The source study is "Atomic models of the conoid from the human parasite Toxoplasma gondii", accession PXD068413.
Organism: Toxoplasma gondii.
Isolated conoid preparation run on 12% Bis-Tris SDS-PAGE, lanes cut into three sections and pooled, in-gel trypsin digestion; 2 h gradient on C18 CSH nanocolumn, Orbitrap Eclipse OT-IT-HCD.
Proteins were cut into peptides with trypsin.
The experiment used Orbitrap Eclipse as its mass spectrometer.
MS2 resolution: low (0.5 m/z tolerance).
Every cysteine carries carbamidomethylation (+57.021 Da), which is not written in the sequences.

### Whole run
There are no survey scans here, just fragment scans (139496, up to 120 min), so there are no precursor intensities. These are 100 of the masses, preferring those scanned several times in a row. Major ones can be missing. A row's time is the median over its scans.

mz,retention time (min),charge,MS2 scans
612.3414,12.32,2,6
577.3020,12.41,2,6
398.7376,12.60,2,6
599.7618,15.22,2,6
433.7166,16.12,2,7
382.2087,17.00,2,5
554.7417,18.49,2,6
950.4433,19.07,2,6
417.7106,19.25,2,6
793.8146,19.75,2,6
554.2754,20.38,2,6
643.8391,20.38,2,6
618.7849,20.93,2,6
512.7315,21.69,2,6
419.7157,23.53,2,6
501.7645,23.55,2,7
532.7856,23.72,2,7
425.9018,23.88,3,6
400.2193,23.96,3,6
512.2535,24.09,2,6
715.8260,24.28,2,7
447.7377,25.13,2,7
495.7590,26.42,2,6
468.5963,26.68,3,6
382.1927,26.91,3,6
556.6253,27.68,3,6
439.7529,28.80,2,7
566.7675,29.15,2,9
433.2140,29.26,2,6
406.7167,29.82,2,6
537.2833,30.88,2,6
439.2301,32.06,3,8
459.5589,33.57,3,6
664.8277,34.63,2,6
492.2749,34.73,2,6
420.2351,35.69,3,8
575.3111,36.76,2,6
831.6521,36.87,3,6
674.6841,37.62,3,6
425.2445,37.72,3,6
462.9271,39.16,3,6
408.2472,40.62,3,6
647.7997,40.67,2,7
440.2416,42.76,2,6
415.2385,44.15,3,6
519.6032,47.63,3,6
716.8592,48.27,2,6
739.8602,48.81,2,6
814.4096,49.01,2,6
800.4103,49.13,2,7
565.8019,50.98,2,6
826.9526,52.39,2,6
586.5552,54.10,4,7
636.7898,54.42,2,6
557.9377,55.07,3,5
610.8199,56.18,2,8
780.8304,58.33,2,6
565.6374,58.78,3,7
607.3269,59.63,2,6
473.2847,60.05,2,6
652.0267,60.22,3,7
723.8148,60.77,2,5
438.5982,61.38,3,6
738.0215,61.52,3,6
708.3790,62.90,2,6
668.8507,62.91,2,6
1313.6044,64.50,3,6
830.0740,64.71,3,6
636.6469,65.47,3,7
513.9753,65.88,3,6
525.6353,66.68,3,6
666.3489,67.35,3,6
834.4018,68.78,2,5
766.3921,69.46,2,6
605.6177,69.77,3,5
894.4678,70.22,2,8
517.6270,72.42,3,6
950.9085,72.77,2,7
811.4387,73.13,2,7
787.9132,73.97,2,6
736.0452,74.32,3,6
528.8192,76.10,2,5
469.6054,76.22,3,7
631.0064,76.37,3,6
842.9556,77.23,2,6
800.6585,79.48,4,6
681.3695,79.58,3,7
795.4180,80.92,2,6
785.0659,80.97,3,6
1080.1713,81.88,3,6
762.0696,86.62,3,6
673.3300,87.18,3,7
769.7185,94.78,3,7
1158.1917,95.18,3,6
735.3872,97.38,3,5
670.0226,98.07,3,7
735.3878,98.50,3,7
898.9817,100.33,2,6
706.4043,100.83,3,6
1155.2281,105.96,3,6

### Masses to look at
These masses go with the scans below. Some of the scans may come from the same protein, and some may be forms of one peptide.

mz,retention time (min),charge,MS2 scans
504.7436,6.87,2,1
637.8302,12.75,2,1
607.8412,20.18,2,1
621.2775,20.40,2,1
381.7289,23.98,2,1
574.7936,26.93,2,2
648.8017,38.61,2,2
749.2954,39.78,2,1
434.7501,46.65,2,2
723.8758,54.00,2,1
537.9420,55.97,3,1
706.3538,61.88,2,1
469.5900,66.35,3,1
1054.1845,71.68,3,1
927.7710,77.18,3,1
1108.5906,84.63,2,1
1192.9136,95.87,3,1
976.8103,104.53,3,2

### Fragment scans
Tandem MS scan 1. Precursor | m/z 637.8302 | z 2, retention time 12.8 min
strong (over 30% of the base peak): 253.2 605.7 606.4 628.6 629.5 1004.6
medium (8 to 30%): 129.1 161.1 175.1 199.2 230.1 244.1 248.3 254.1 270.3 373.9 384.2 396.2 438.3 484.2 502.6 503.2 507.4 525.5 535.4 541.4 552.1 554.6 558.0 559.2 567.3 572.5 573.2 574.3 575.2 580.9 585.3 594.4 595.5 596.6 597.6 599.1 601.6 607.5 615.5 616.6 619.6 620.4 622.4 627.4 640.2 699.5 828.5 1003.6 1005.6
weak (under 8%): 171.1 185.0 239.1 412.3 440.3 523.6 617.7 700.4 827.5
Fragment matches:
- 175.1: y1
- 699.5: y7
- 827.5: y8
- 244.1: b3
- 585.3: y6-NH3
- 559.2: b6-NH3
- 628.6: prec-H2O(2+)
- 700.4: y7 iso1
Suggested sequence: ATAGM(ox)KPEVAGAR (confidence 45%)
Source protein: Coatomer protein complex, subunit alpha, putative (TGME49_240650, A0A125YGM1), if the peptide is right

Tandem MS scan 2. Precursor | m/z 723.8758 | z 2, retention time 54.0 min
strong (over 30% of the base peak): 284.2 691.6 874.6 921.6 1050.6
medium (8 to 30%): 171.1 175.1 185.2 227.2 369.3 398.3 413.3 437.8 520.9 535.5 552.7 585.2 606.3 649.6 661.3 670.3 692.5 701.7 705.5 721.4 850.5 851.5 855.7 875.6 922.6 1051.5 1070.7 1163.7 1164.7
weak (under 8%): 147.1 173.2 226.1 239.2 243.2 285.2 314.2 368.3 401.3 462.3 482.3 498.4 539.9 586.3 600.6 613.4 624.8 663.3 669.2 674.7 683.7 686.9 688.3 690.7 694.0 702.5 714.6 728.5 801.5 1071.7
Fragment matches:
- 175.1: y1
- 606.3: y6
- 721.4: y7
- 850.5: y8
- 921.6: y9
- 1050.6: y10
- 1163.7: y11
- 171.1: b2
- 284.2: b3
- 369.3: a4
- 498.4: a5
- 851.5: y8 iso1
- 922.6: y9 iso1
- 1051.5: y10 iso1
- 1164.7: y11 iso1
Suggested sequence: LGLLEAEDTTAASR (confidence 99%)
Source protein: ADP-ribosylation factor, putative (TGME49_269780, S8GIR7)

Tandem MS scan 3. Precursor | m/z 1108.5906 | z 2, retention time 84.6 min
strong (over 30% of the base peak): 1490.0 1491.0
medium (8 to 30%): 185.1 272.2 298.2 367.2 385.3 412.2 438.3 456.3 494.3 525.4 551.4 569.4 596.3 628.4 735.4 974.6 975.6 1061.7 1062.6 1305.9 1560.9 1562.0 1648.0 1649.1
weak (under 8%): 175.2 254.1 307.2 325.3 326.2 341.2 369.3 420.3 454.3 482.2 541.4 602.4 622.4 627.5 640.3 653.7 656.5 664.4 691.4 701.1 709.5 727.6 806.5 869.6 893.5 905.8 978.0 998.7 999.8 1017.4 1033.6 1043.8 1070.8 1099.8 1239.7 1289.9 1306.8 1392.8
Fragment matches:
- 175.2: y1
- 494.3: y4
- 664.4: y6
- 735.4: y7
- 974.6: y10
- 1061.7: y11
- 1305.9: y13
- 1490.0: y15
- 1560.9: y16
- 1648.0: y17
- 185.1: b2
- 272.2: b3
- 369.3: b4
- 456.3: b5
- 569.4: b6
- 656.5: b7
- 727.6: b8
- 420.3: y3-NH3
- 254.1: b3-H2O
- 438.3: b5-H2O
- 551.4: b6-H2O
- 709.5: b8-H2O
- 893.5: b10-H2O
- 541.4: a6
- 628.4: a7
- 1099.8: prec-H2O(2+)
- 975.6: y10 iso1
- 1062.6: y11 iso1
- 1306.8: y13 iso1
- 1491.0: y15 iso1
- 1562.0: y16 iso1
- 1649.1: y17 iso1
Suggested sequence: LASPSLSAPSPFSPAAAAVGYVR (confidence 99%)
Source protein: AMP deaminase (TGME49_234280, S8F041)

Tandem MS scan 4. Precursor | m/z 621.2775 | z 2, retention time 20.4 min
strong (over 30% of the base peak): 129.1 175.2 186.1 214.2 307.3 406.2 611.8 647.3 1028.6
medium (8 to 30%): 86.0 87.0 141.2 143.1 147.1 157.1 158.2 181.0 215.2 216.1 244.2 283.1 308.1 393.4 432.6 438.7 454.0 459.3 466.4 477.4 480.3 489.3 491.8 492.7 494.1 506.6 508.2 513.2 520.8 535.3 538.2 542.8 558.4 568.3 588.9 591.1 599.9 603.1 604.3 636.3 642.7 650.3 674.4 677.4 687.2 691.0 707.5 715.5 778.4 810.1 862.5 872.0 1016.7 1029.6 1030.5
Fragment matches:
- 147.1: y1
- 307.3: y2
- 406.2: y3
- 778.4: y6
- 1028.6: y8
- 214.2: b2
- 129.1: y1-H2O
- 283.1: b3-H2O
- 186.1: a2
- 611.8: prec-H2O(2+)
- 1029.6: y8 iso1
Suggested sequence: NVSYEDQVCK (confidence 99%)
Source protein: RSC6/BAF60A-like with A SWIB domain, related protein (TGME49_248120, S8G9L3)

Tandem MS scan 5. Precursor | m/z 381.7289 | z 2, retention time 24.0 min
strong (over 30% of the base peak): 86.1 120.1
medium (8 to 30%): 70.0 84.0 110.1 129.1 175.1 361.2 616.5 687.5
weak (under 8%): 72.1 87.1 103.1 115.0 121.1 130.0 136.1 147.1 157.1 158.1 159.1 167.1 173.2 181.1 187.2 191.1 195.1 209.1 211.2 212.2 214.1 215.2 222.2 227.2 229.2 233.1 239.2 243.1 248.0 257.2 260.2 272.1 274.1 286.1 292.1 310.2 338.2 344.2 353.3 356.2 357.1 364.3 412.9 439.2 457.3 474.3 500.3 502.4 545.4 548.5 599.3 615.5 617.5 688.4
Fragment matches: nothing assigned
Suggested sequence: unidentified

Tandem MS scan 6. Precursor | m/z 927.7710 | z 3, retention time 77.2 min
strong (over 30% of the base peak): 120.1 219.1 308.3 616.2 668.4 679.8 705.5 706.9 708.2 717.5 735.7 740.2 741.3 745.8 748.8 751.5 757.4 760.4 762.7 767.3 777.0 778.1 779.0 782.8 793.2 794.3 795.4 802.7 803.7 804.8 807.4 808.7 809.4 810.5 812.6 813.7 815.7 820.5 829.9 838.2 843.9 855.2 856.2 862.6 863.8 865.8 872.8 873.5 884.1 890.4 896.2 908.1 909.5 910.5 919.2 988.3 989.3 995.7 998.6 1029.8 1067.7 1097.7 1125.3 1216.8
Fragment matches:
- 668.4: y5
- 767.3: y6
- 998.6: y8
- 1097.7: y9
- 988.3: y18(2+)
- 219.1: b2
- 705.5: b7
- 793.2: b16(2+)
- 120.1: imm F
Suggested sequence: FALSDNGTTEASGGFEVVCAVHENIR selected as M+1 (confidence 90%)
Source protein: Coatomer protein complex, subunit alpha, putative (TGME49_240650, A0A125YGM1)

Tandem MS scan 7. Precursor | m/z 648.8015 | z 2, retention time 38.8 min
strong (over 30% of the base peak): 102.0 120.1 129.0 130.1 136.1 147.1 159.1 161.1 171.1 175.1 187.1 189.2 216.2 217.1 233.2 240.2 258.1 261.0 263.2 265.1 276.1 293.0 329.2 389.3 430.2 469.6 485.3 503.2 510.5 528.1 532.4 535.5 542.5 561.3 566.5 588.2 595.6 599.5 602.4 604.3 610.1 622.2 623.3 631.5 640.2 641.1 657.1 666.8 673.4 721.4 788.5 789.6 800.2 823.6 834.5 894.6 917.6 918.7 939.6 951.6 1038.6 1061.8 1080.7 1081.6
Fragment matches:
- 147.1: y1
- 276.1: y2
- 389.3: y3
- 503.2: y4
- 602.4: y5
- 673.4: y6
- 788.5: y7
- 917.6: y8
- 1080.7: y9
- 217.1: b2
- 189.2: a2
- 640.2: prec-H2O(2+)
- 136.1: imm Y
- 789.6: y7 iso1
Suggested sequence: SEYEDAVNLEK (confidence 99%)
Source protein: Major ampullate spidroin 2 (TGME49_257070, A0A125YX80)

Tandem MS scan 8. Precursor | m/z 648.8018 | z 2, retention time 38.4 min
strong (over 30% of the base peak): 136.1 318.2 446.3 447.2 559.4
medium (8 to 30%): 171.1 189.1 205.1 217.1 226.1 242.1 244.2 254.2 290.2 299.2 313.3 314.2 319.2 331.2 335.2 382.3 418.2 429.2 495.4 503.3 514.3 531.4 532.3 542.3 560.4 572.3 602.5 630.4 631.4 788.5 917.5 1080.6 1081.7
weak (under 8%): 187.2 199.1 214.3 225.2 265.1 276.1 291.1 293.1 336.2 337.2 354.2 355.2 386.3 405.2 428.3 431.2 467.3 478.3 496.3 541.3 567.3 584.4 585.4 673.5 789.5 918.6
The same precursor as scan 7 and at about the same time. The peaks in common include that scan's b2, y2, y4, y5, y6, y7, y8 and y9.
Fragment matches:
- 276.1: y2
- 503.3: y4
- 602.5: y5
- 673.5: y6
- 788.5: y7
- 917.5: y8
- 1080.6: y9
- 217.1: b2
- 584.4: y5-H2O
- 199.1: b2-H2O
- 189.1: a2
- 136.1: imm Y
- 789.5: y7 iso1
- 918.6: y8 iso1
- 1081.7: y9 iso1
Suggested sequence: SEYEDAVNLEK (confidence 99%)
Source protein: Major ampullate spidroin 2 (TGME49_257070, A0A125YX80)

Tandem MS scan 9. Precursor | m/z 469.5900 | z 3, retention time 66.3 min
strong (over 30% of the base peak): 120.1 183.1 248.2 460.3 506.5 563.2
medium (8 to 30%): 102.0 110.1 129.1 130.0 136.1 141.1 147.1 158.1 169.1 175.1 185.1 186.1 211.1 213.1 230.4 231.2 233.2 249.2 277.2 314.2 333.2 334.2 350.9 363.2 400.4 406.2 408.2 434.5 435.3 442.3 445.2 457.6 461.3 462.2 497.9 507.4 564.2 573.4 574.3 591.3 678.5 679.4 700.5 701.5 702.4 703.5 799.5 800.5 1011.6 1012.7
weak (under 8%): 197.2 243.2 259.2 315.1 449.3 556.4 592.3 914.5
Fragment matches:
- 175.1: y1
- 700.5: y5
- 350.9: y5(2+)
- 799.5: y6
- 400.4: y6(2+)
- 914.5: y7
- 1011.6: y8
- 506.5: y8(2+)
- 408.2: y10(3+)
- 186.1: b2
- 169.1: b2-NH3
- 158.1: a2 or y1-NH3
- 563.2: y4 or y9(2+)
- 110.1: imm H
- 120.1: imm F
- 701.5: y5 iso1
- 800.5: y6 iso1
- 1012.7: y8 iso1
Suggested sequence: ANPLPDVHQFLR (confidence 99%)
Source protein: AMP deaminase (TGME49_234280, S8F041)

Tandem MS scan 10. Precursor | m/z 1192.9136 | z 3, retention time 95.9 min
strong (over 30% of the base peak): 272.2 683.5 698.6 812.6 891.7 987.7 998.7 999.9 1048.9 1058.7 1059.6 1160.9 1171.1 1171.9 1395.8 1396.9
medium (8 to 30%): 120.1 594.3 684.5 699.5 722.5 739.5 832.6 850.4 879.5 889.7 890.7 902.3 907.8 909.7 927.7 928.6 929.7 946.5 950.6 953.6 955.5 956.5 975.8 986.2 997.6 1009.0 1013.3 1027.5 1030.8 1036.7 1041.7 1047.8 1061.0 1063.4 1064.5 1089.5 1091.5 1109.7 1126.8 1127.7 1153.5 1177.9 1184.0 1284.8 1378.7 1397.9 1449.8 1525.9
Fragment matches:
- 683.5: y6
- 812.6: y7
- 998.7: y9
- 1127.7: y10
- 1395.8: y13
- 698.6: y13(2+)
- 272.2: b3
- 739.5: b7
- 955.5: b9
- 1091.5: b20(2+)
- 1109.7: y10-H2O
- 1378.7: y13-NH3
- 722.5: b7-NH3
- 927.7: y8 or a9
- 1058.7: y19-H2O(2+) or y29-H2O(3+)
- 120.1: imm F
- 684.5: y6 iso1
- 1396.9: y13 iso1
Suggested sequence: SALLPEKSEPTFAAFEDAFEPGNEADEPAQVLR selected as M+1 (confidence 90%)
Source protein: AMP deaminase (TGME49_234280, S8F041)

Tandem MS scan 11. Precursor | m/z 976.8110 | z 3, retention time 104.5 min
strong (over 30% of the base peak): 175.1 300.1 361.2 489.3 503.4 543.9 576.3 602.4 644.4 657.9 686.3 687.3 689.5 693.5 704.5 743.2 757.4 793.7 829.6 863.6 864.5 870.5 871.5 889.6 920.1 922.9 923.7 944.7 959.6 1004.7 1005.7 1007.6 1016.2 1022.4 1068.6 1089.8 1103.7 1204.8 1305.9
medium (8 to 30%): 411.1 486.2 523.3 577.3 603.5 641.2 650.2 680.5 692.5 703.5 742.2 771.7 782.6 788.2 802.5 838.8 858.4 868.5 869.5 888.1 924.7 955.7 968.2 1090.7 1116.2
Fragment matches:
- 175.1: y1
- 503.4: y4
- 602.4: y5
- 703.5: y6
- 863.6: y7
- 1089.8: y9
- 923.7: y16(2+)
- 692.5: b7
- 742.2: b14(2+)
- 920.1: b17(2+)
- 486.2: y4-NH3
- 1090.7: y9 iso1
Suggested sequence: GTDAYAINFEPSESENLLLCTVTLNR selected as M+1 (confidence 90%)
Source protein: Coatomer protein complex, subunit alpha, putative (TGME49_240650, A0A125YGM1)

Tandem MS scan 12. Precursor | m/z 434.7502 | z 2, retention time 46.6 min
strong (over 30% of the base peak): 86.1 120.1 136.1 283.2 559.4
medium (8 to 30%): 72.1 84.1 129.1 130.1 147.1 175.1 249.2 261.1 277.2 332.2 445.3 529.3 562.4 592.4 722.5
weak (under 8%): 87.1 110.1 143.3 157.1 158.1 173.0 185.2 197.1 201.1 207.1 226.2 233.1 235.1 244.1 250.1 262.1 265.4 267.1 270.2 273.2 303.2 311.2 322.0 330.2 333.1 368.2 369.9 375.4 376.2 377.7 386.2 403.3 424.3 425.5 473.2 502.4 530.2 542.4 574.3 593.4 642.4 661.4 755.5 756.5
Fragment matches:
- 147.1: y1
- 261.1: y2
- 332.2: y3
- 445.3: y4
- 592.4: y5
- 755.5: y6
- 277.2: b2
- 424.3: b3
- 722.5: b6
- 129.1: y1-H2O
- 574.3: y5-H2O
- 249.2: a2
- 120.1: imm F
- 136.1: imm Y
Suggested sequence: LYFLANK (confidence 90%)
Source protein: Major ampullate spidroin 2 (TGME49_257070, A0A125YX80)

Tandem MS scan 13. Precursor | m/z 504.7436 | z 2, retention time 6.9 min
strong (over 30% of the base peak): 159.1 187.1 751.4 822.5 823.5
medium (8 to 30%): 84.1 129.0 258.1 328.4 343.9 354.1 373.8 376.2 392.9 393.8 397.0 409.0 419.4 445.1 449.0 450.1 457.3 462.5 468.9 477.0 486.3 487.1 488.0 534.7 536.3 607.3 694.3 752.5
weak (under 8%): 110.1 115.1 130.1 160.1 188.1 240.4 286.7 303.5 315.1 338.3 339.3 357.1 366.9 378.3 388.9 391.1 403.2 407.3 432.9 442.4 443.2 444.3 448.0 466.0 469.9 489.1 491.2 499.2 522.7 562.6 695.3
Fragment matches:
- 536.3: y5
- 607.3: y6
- 694.3: y7
- 751.4: y8
- 376.2: y8(2+)
- 822.5: y9
- 187.1: b2
- 258.1: b3
- 315.1: b4
- 129.0: y1-H2O
- 159.1: a2
- 695.3: y7 iso1
- 752.5: y8 iso1
- 823.5: y9 iso1
Suggested sequence: SVAGSASACAK (confidence 99%)
Source protein: RSC6/BAF60A-like with A SWIB domain, related protein (TGME49_248120, S8G9L3)

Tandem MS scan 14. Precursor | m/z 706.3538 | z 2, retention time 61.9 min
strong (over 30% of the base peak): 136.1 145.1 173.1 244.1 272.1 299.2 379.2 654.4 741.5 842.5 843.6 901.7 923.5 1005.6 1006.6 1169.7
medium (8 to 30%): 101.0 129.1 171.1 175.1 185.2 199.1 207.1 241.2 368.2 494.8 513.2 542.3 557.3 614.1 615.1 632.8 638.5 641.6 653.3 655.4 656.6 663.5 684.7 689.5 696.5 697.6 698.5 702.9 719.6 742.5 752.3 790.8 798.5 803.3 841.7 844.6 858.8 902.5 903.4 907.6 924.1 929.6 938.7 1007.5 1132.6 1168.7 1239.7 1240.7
Fragment matches:
- 175.1: y1
- 272.1: y2
- 557.3: y4
- 654.4: y5
- 741.5: y6
- 842.5: y7
- 1005.6: y8
- 1168.7: y9
- 1239.7: y10
- 173.1: b2
- 244.1: b3
- 653.3: b6-H2O
- 145.1: a2
- 542.3: a5
- 697.6: prec-H2O(2+)
- 136.1: imm Y
- 655.4: y5 iso1
- 742.5: y6 iso1
- 843.6: y7 iso1
- 1006.6: y8 iso1
- 1240.7: y10 iso1
Suggested sequence: TAAYYTSPWVPR (confidence 99%)
Source protein: RSC6/BAF60A-like with A SWIB domain, related protein (TGME49_248120, S8G9L3)

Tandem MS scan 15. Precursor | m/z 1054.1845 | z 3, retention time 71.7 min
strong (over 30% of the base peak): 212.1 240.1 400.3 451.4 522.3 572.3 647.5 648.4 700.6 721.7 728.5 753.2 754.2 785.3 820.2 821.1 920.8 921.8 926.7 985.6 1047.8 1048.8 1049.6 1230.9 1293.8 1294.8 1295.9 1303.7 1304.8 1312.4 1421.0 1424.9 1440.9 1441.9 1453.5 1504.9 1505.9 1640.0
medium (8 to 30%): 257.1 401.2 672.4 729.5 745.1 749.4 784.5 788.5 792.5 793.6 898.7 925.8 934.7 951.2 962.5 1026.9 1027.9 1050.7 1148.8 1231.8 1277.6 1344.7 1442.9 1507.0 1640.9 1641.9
Fragment matches:
- 400.3: y3
- 572.3: y5
- 728.5: y7
- 962.5: y9
- 1049.6: y10
- 1293.8: y12
- 647.5: y12(2+)
- 1504.9: y14
- 753.2: y14(2+)
- 788.5: y15(2+)
- 920.8: y18(2+)
- 1148.8: y23(2+)
- 898.7: y28(3+)
- 257.1: b2
- 793.6: b18(2+)
- 934.7: b21(2+)
- 522.3: b6-NH3
- 700.6: b16-H2O(2+)
- 784.5: b18-H2O(2+)
- 925.8: b21-H2O(2+)
- 1050.7: y10 iso1
- 1505.9: y14 iso1
Suggested sequence: QQGPGAAGVVHFGGGPPAAPNPFSSM(ox)GVATPQR (confidence 90%)
Source protein: Major ampullate spidroin 2 (TGME49_257070, A0A125YX80)

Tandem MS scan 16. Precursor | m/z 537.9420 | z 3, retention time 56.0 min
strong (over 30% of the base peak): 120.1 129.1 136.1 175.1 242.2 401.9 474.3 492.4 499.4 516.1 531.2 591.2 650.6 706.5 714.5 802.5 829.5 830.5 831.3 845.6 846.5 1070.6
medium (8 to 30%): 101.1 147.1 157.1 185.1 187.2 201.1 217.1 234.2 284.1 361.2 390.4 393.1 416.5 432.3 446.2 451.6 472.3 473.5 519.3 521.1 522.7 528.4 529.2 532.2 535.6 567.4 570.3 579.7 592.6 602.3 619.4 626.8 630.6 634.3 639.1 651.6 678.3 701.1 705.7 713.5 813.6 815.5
Fragment matches:
- 175.1: y1
- 650.6: y5
- 390.4: y6(2+)
- 492.4: y8(2+)
- 1070.6: y9
- 157.1: y1-H2O
- 185.1: b2-NH3
- 284.1: b3-NH3
- 815.5: b8-H2O
- 120.1: imm F
Suggested sequence: NSVLQSGFEAEFKR (confidence 70%)
Source protein: AMP deaminase (TGME49_234280, S8F041), if the peptide is right

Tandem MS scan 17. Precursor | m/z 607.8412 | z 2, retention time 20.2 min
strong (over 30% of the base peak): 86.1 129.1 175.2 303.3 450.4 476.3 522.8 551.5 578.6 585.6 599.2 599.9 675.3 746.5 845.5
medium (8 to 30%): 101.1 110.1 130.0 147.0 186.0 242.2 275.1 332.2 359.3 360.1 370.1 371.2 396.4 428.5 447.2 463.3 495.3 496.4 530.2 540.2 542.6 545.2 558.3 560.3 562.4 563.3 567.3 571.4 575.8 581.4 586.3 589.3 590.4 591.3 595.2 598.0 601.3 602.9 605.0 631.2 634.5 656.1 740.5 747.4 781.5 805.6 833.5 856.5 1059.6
Fragment matches:
- 147.0: y1
- 275.1: y2
- 332.2: y3
- 447.2: y4
- 562.4: y5
- 675.3: y6
- 746.5: y7
- 845.5: y8
- 522.8: y10(2+)
- 551.5: y11(2+)
- 242.2: b3
- 370.1: b4
- 540.2: b6
- 129.1: y1-H2O
- 545.2: y5-NH3
- 599.2: prec-H2O(2+)
- 747.4: y7 iso1
Suggested sequence: LGAQVALDDGKK (confidence 99%)
Source protein: RSC6/BAF60A-like with A SWIB domain, related protein (TGME49_248120, S8G9L3)

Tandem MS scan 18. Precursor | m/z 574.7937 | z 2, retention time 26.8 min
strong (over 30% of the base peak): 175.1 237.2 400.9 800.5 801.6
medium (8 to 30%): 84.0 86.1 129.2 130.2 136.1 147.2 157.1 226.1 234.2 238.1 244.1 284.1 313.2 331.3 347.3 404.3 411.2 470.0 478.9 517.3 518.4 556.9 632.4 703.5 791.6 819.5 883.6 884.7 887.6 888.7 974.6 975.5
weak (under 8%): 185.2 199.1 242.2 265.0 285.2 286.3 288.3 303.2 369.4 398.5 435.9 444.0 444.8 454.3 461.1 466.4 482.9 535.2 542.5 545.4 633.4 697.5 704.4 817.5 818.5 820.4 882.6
Fragment matches:
- 347.3: y3
- 404.3: y4
- 632.4: y6
- 703.5: y7
- 800.5: y8
- 400.9: y8(2+)
- 887.6: y9
- 974.6: y10
- 175.1: b2
- 517.3: b6
- 129.2: y1-H2O
- 157.1: b2-H2O
- 244.1: b3-H2O
- 331.3: b4-H2O
- 147.2: y1 or a2
- 234.2: y2 or a3
- 86.1: imm L/I
- 518.4: b6 iso1
- 633.4: y6 iso1
- 704.4: y7 iso1
- 801.6: y8 iso1
- 888.7: y9 iso1
- 975.5: y10 iso1
Suggested sequence: SSSSPADIGLSK (confidence 99%)
Source protein: Major ampullate spidroin 2 (TGME49_257070, A0A125YX80)

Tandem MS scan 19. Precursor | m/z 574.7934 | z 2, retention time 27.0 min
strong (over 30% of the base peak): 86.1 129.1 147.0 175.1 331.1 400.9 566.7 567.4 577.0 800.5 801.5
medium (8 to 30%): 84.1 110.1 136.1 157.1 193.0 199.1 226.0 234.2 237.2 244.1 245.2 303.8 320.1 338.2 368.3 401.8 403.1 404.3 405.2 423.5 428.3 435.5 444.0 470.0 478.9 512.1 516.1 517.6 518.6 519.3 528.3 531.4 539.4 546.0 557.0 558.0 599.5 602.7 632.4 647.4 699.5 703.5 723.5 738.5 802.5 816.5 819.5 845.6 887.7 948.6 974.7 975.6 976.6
The same precursor as scan 18 and at about the same time. Recurring here: that scan's b2, y4, y7, y8, y8(2+), y9 and y10.
Fragment matches:
- 404.3: y4
- 703.5: y7
- 800.5: y8
- 400.9: y8(2+)
- 887.7: y9
- 974.7: y10
- 531.4: y11(2+)
- 175.1: b2
- 129.1: y1-H2O
- 157.1: b2-H2O
- 244.1: b3-H2O
- 331.1: b4-H2O
- 147.0: a2 or y1
- 234.2: y2 or a3
- 632.4: b7 or y6
- 566.7: prec-NH3(2+)
- 86.1: imm L/I
Suggested sequence: SSSSPADIGLSK (confidence 99%)
Source protein: Major ampullate spidroin 2 (TGME49_257070, A0A125YX80)

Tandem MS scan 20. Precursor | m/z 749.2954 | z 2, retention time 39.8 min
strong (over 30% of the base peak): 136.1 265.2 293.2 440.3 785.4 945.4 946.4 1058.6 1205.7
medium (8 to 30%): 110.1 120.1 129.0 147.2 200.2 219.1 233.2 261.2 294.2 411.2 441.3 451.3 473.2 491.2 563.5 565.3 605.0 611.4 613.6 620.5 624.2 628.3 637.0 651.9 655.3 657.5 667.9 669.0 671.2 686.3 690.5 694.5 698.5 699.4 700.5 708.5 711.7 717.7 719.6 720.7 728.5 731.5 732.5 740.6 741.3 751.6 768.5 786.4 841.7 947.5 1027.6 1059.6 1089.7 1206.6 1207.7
Fragment matches:
- 147.2: y1
- 451.3: y4
- 611.4: y5
- 698.5: y6
- 785.4: y7
- 945.4: y8
- 1058.6: y9
- 1205.7: y10
- 667.9: y11(2+)
- 293.2: b2
- 440.3: b3
- 265.2: a2
- 740.6: prec-H2O(2+)
- 120.1: imm F
- 441.3: b3 iso1
- 786.4: y7 iso1
- 946.4: y8 iso1
- 1059.6: y9 iso1
- 1206.6: y10 iso1
Suggested sequence: YEFLCSSCCSGK (confidence 99%)
Source protein: Major ampullate spidroin 2 (TGME49_257070, A0A125YX80)

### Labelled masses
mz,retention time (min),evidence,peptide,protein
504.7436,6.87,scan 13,SVAGSASACAK,"RSC6/BAF60A-like with A SWIB domain, related protein (S8G9L3)"
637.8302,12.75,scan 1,ATAGM(ox)KPEVAGAR (only a guess),"Coatomer protein complex, subunit alpha, putative (A0A125YGM1), if the peptide is right"
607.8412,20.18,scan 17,LGAQVALDDGKK,"RSC6/BAF60A-like with A SWIB domain, related protein (S8G9L3)"
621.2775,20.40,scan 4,NVSYEDQVCK,"RSC6/BAF60A-like with A SWIB domain, related protein (S8G9L3)"
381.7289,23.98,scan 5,unknown,-
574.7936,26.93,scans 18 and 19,SSSSPADIGLSK,Major ampullate spidroin 2 (A0A125YX80)
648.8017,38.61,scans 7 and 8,SEYEDAVNLEK,Major ampullate spidroin 2 (A0A125YX80)
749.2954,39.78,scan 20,YEFLCSSCCSGK,Major ampullate spidroin 2 (A0A125YX80)
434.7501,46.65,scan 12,LYFLANK,Major ampullate spidroin 2 (A0A125YX80)
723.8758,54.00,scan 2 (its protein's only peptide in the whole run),LGLLEAEDTTAASR,"ADP-ribosylation factor, putative (S8GIR7) (rests on one peptide)"
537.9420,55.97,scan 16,NSVLQSGFEAEFKR (uncertain),"AMP deaminase (S8F041), if the peptide is right"
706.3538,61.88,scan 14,TAAYYTSPWVPR,"RSC6/BAF60A-like with A SWIB domain, related protein (S8G9L3)"
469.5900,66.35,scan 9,ANPLPDVHQFLR,AMP deaminase (S8F041)
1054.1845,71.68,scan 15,QQGPGAAGVVHFGGGPPAAPNPFSSM(ox)GVATPQR,Major ampullate spidroin 2 (A0A125YX80)
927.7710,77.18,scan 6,FALSDNGTTEASGGFEVVCAVHENIR selected as M+1,"Coatomer protein complex, subunit alpha, putative (A0A125YGM1)"
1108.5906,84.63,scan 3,LASPSLSAPSPFSPAAAAVGYVR,AMP deaminase (S8F041)
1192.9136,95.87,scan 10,SALLPEKSEPTFAAFEDAFEPGNEADEPAQVLR selected as M+1,AMP deaminase (S8F041)
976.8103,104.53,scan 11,GTDAYAINFEPSESENLLLCTVTLNR selected as M+1,"Coatomer protein complex, subunit alpha, putative (A0A125YGM1)"

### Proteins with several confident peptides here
- Scans 3, 9 and 10: 3 peptides of AMP deaminase (TGME49_234280, S8F041). These scans cover residues 165-187, 294-305 and 836-868 of its 1163 residues. Scan 16 may belong here too.
- Scans 4, 13, 14 and 17: 4 peptides of RSC6/BAF60A-like with A SWIB domain, related protein (TGME49_248120, S8G9L3). These scans cover residues 35-45, 207-218, 647-658 and 668-677 of its 962 residues.
- Scans 6 and 11: 2 peptides of Coatomer protein complex, subunit alpha, putative (TGME49_240650, A0A125YGM1). These scans cover residues 559-584 and 1228-1253 of its 1300 residues. Scan 1 may belong here too.
- Scans 7, 8, 12, 15, 18, 19 and 20: 5 peptides of Major ampullate spidroin 2 (TGME49_257070, A0A125YX80). These scans cover residues 5-34, 54-65 and 428-460 of its 484 residues.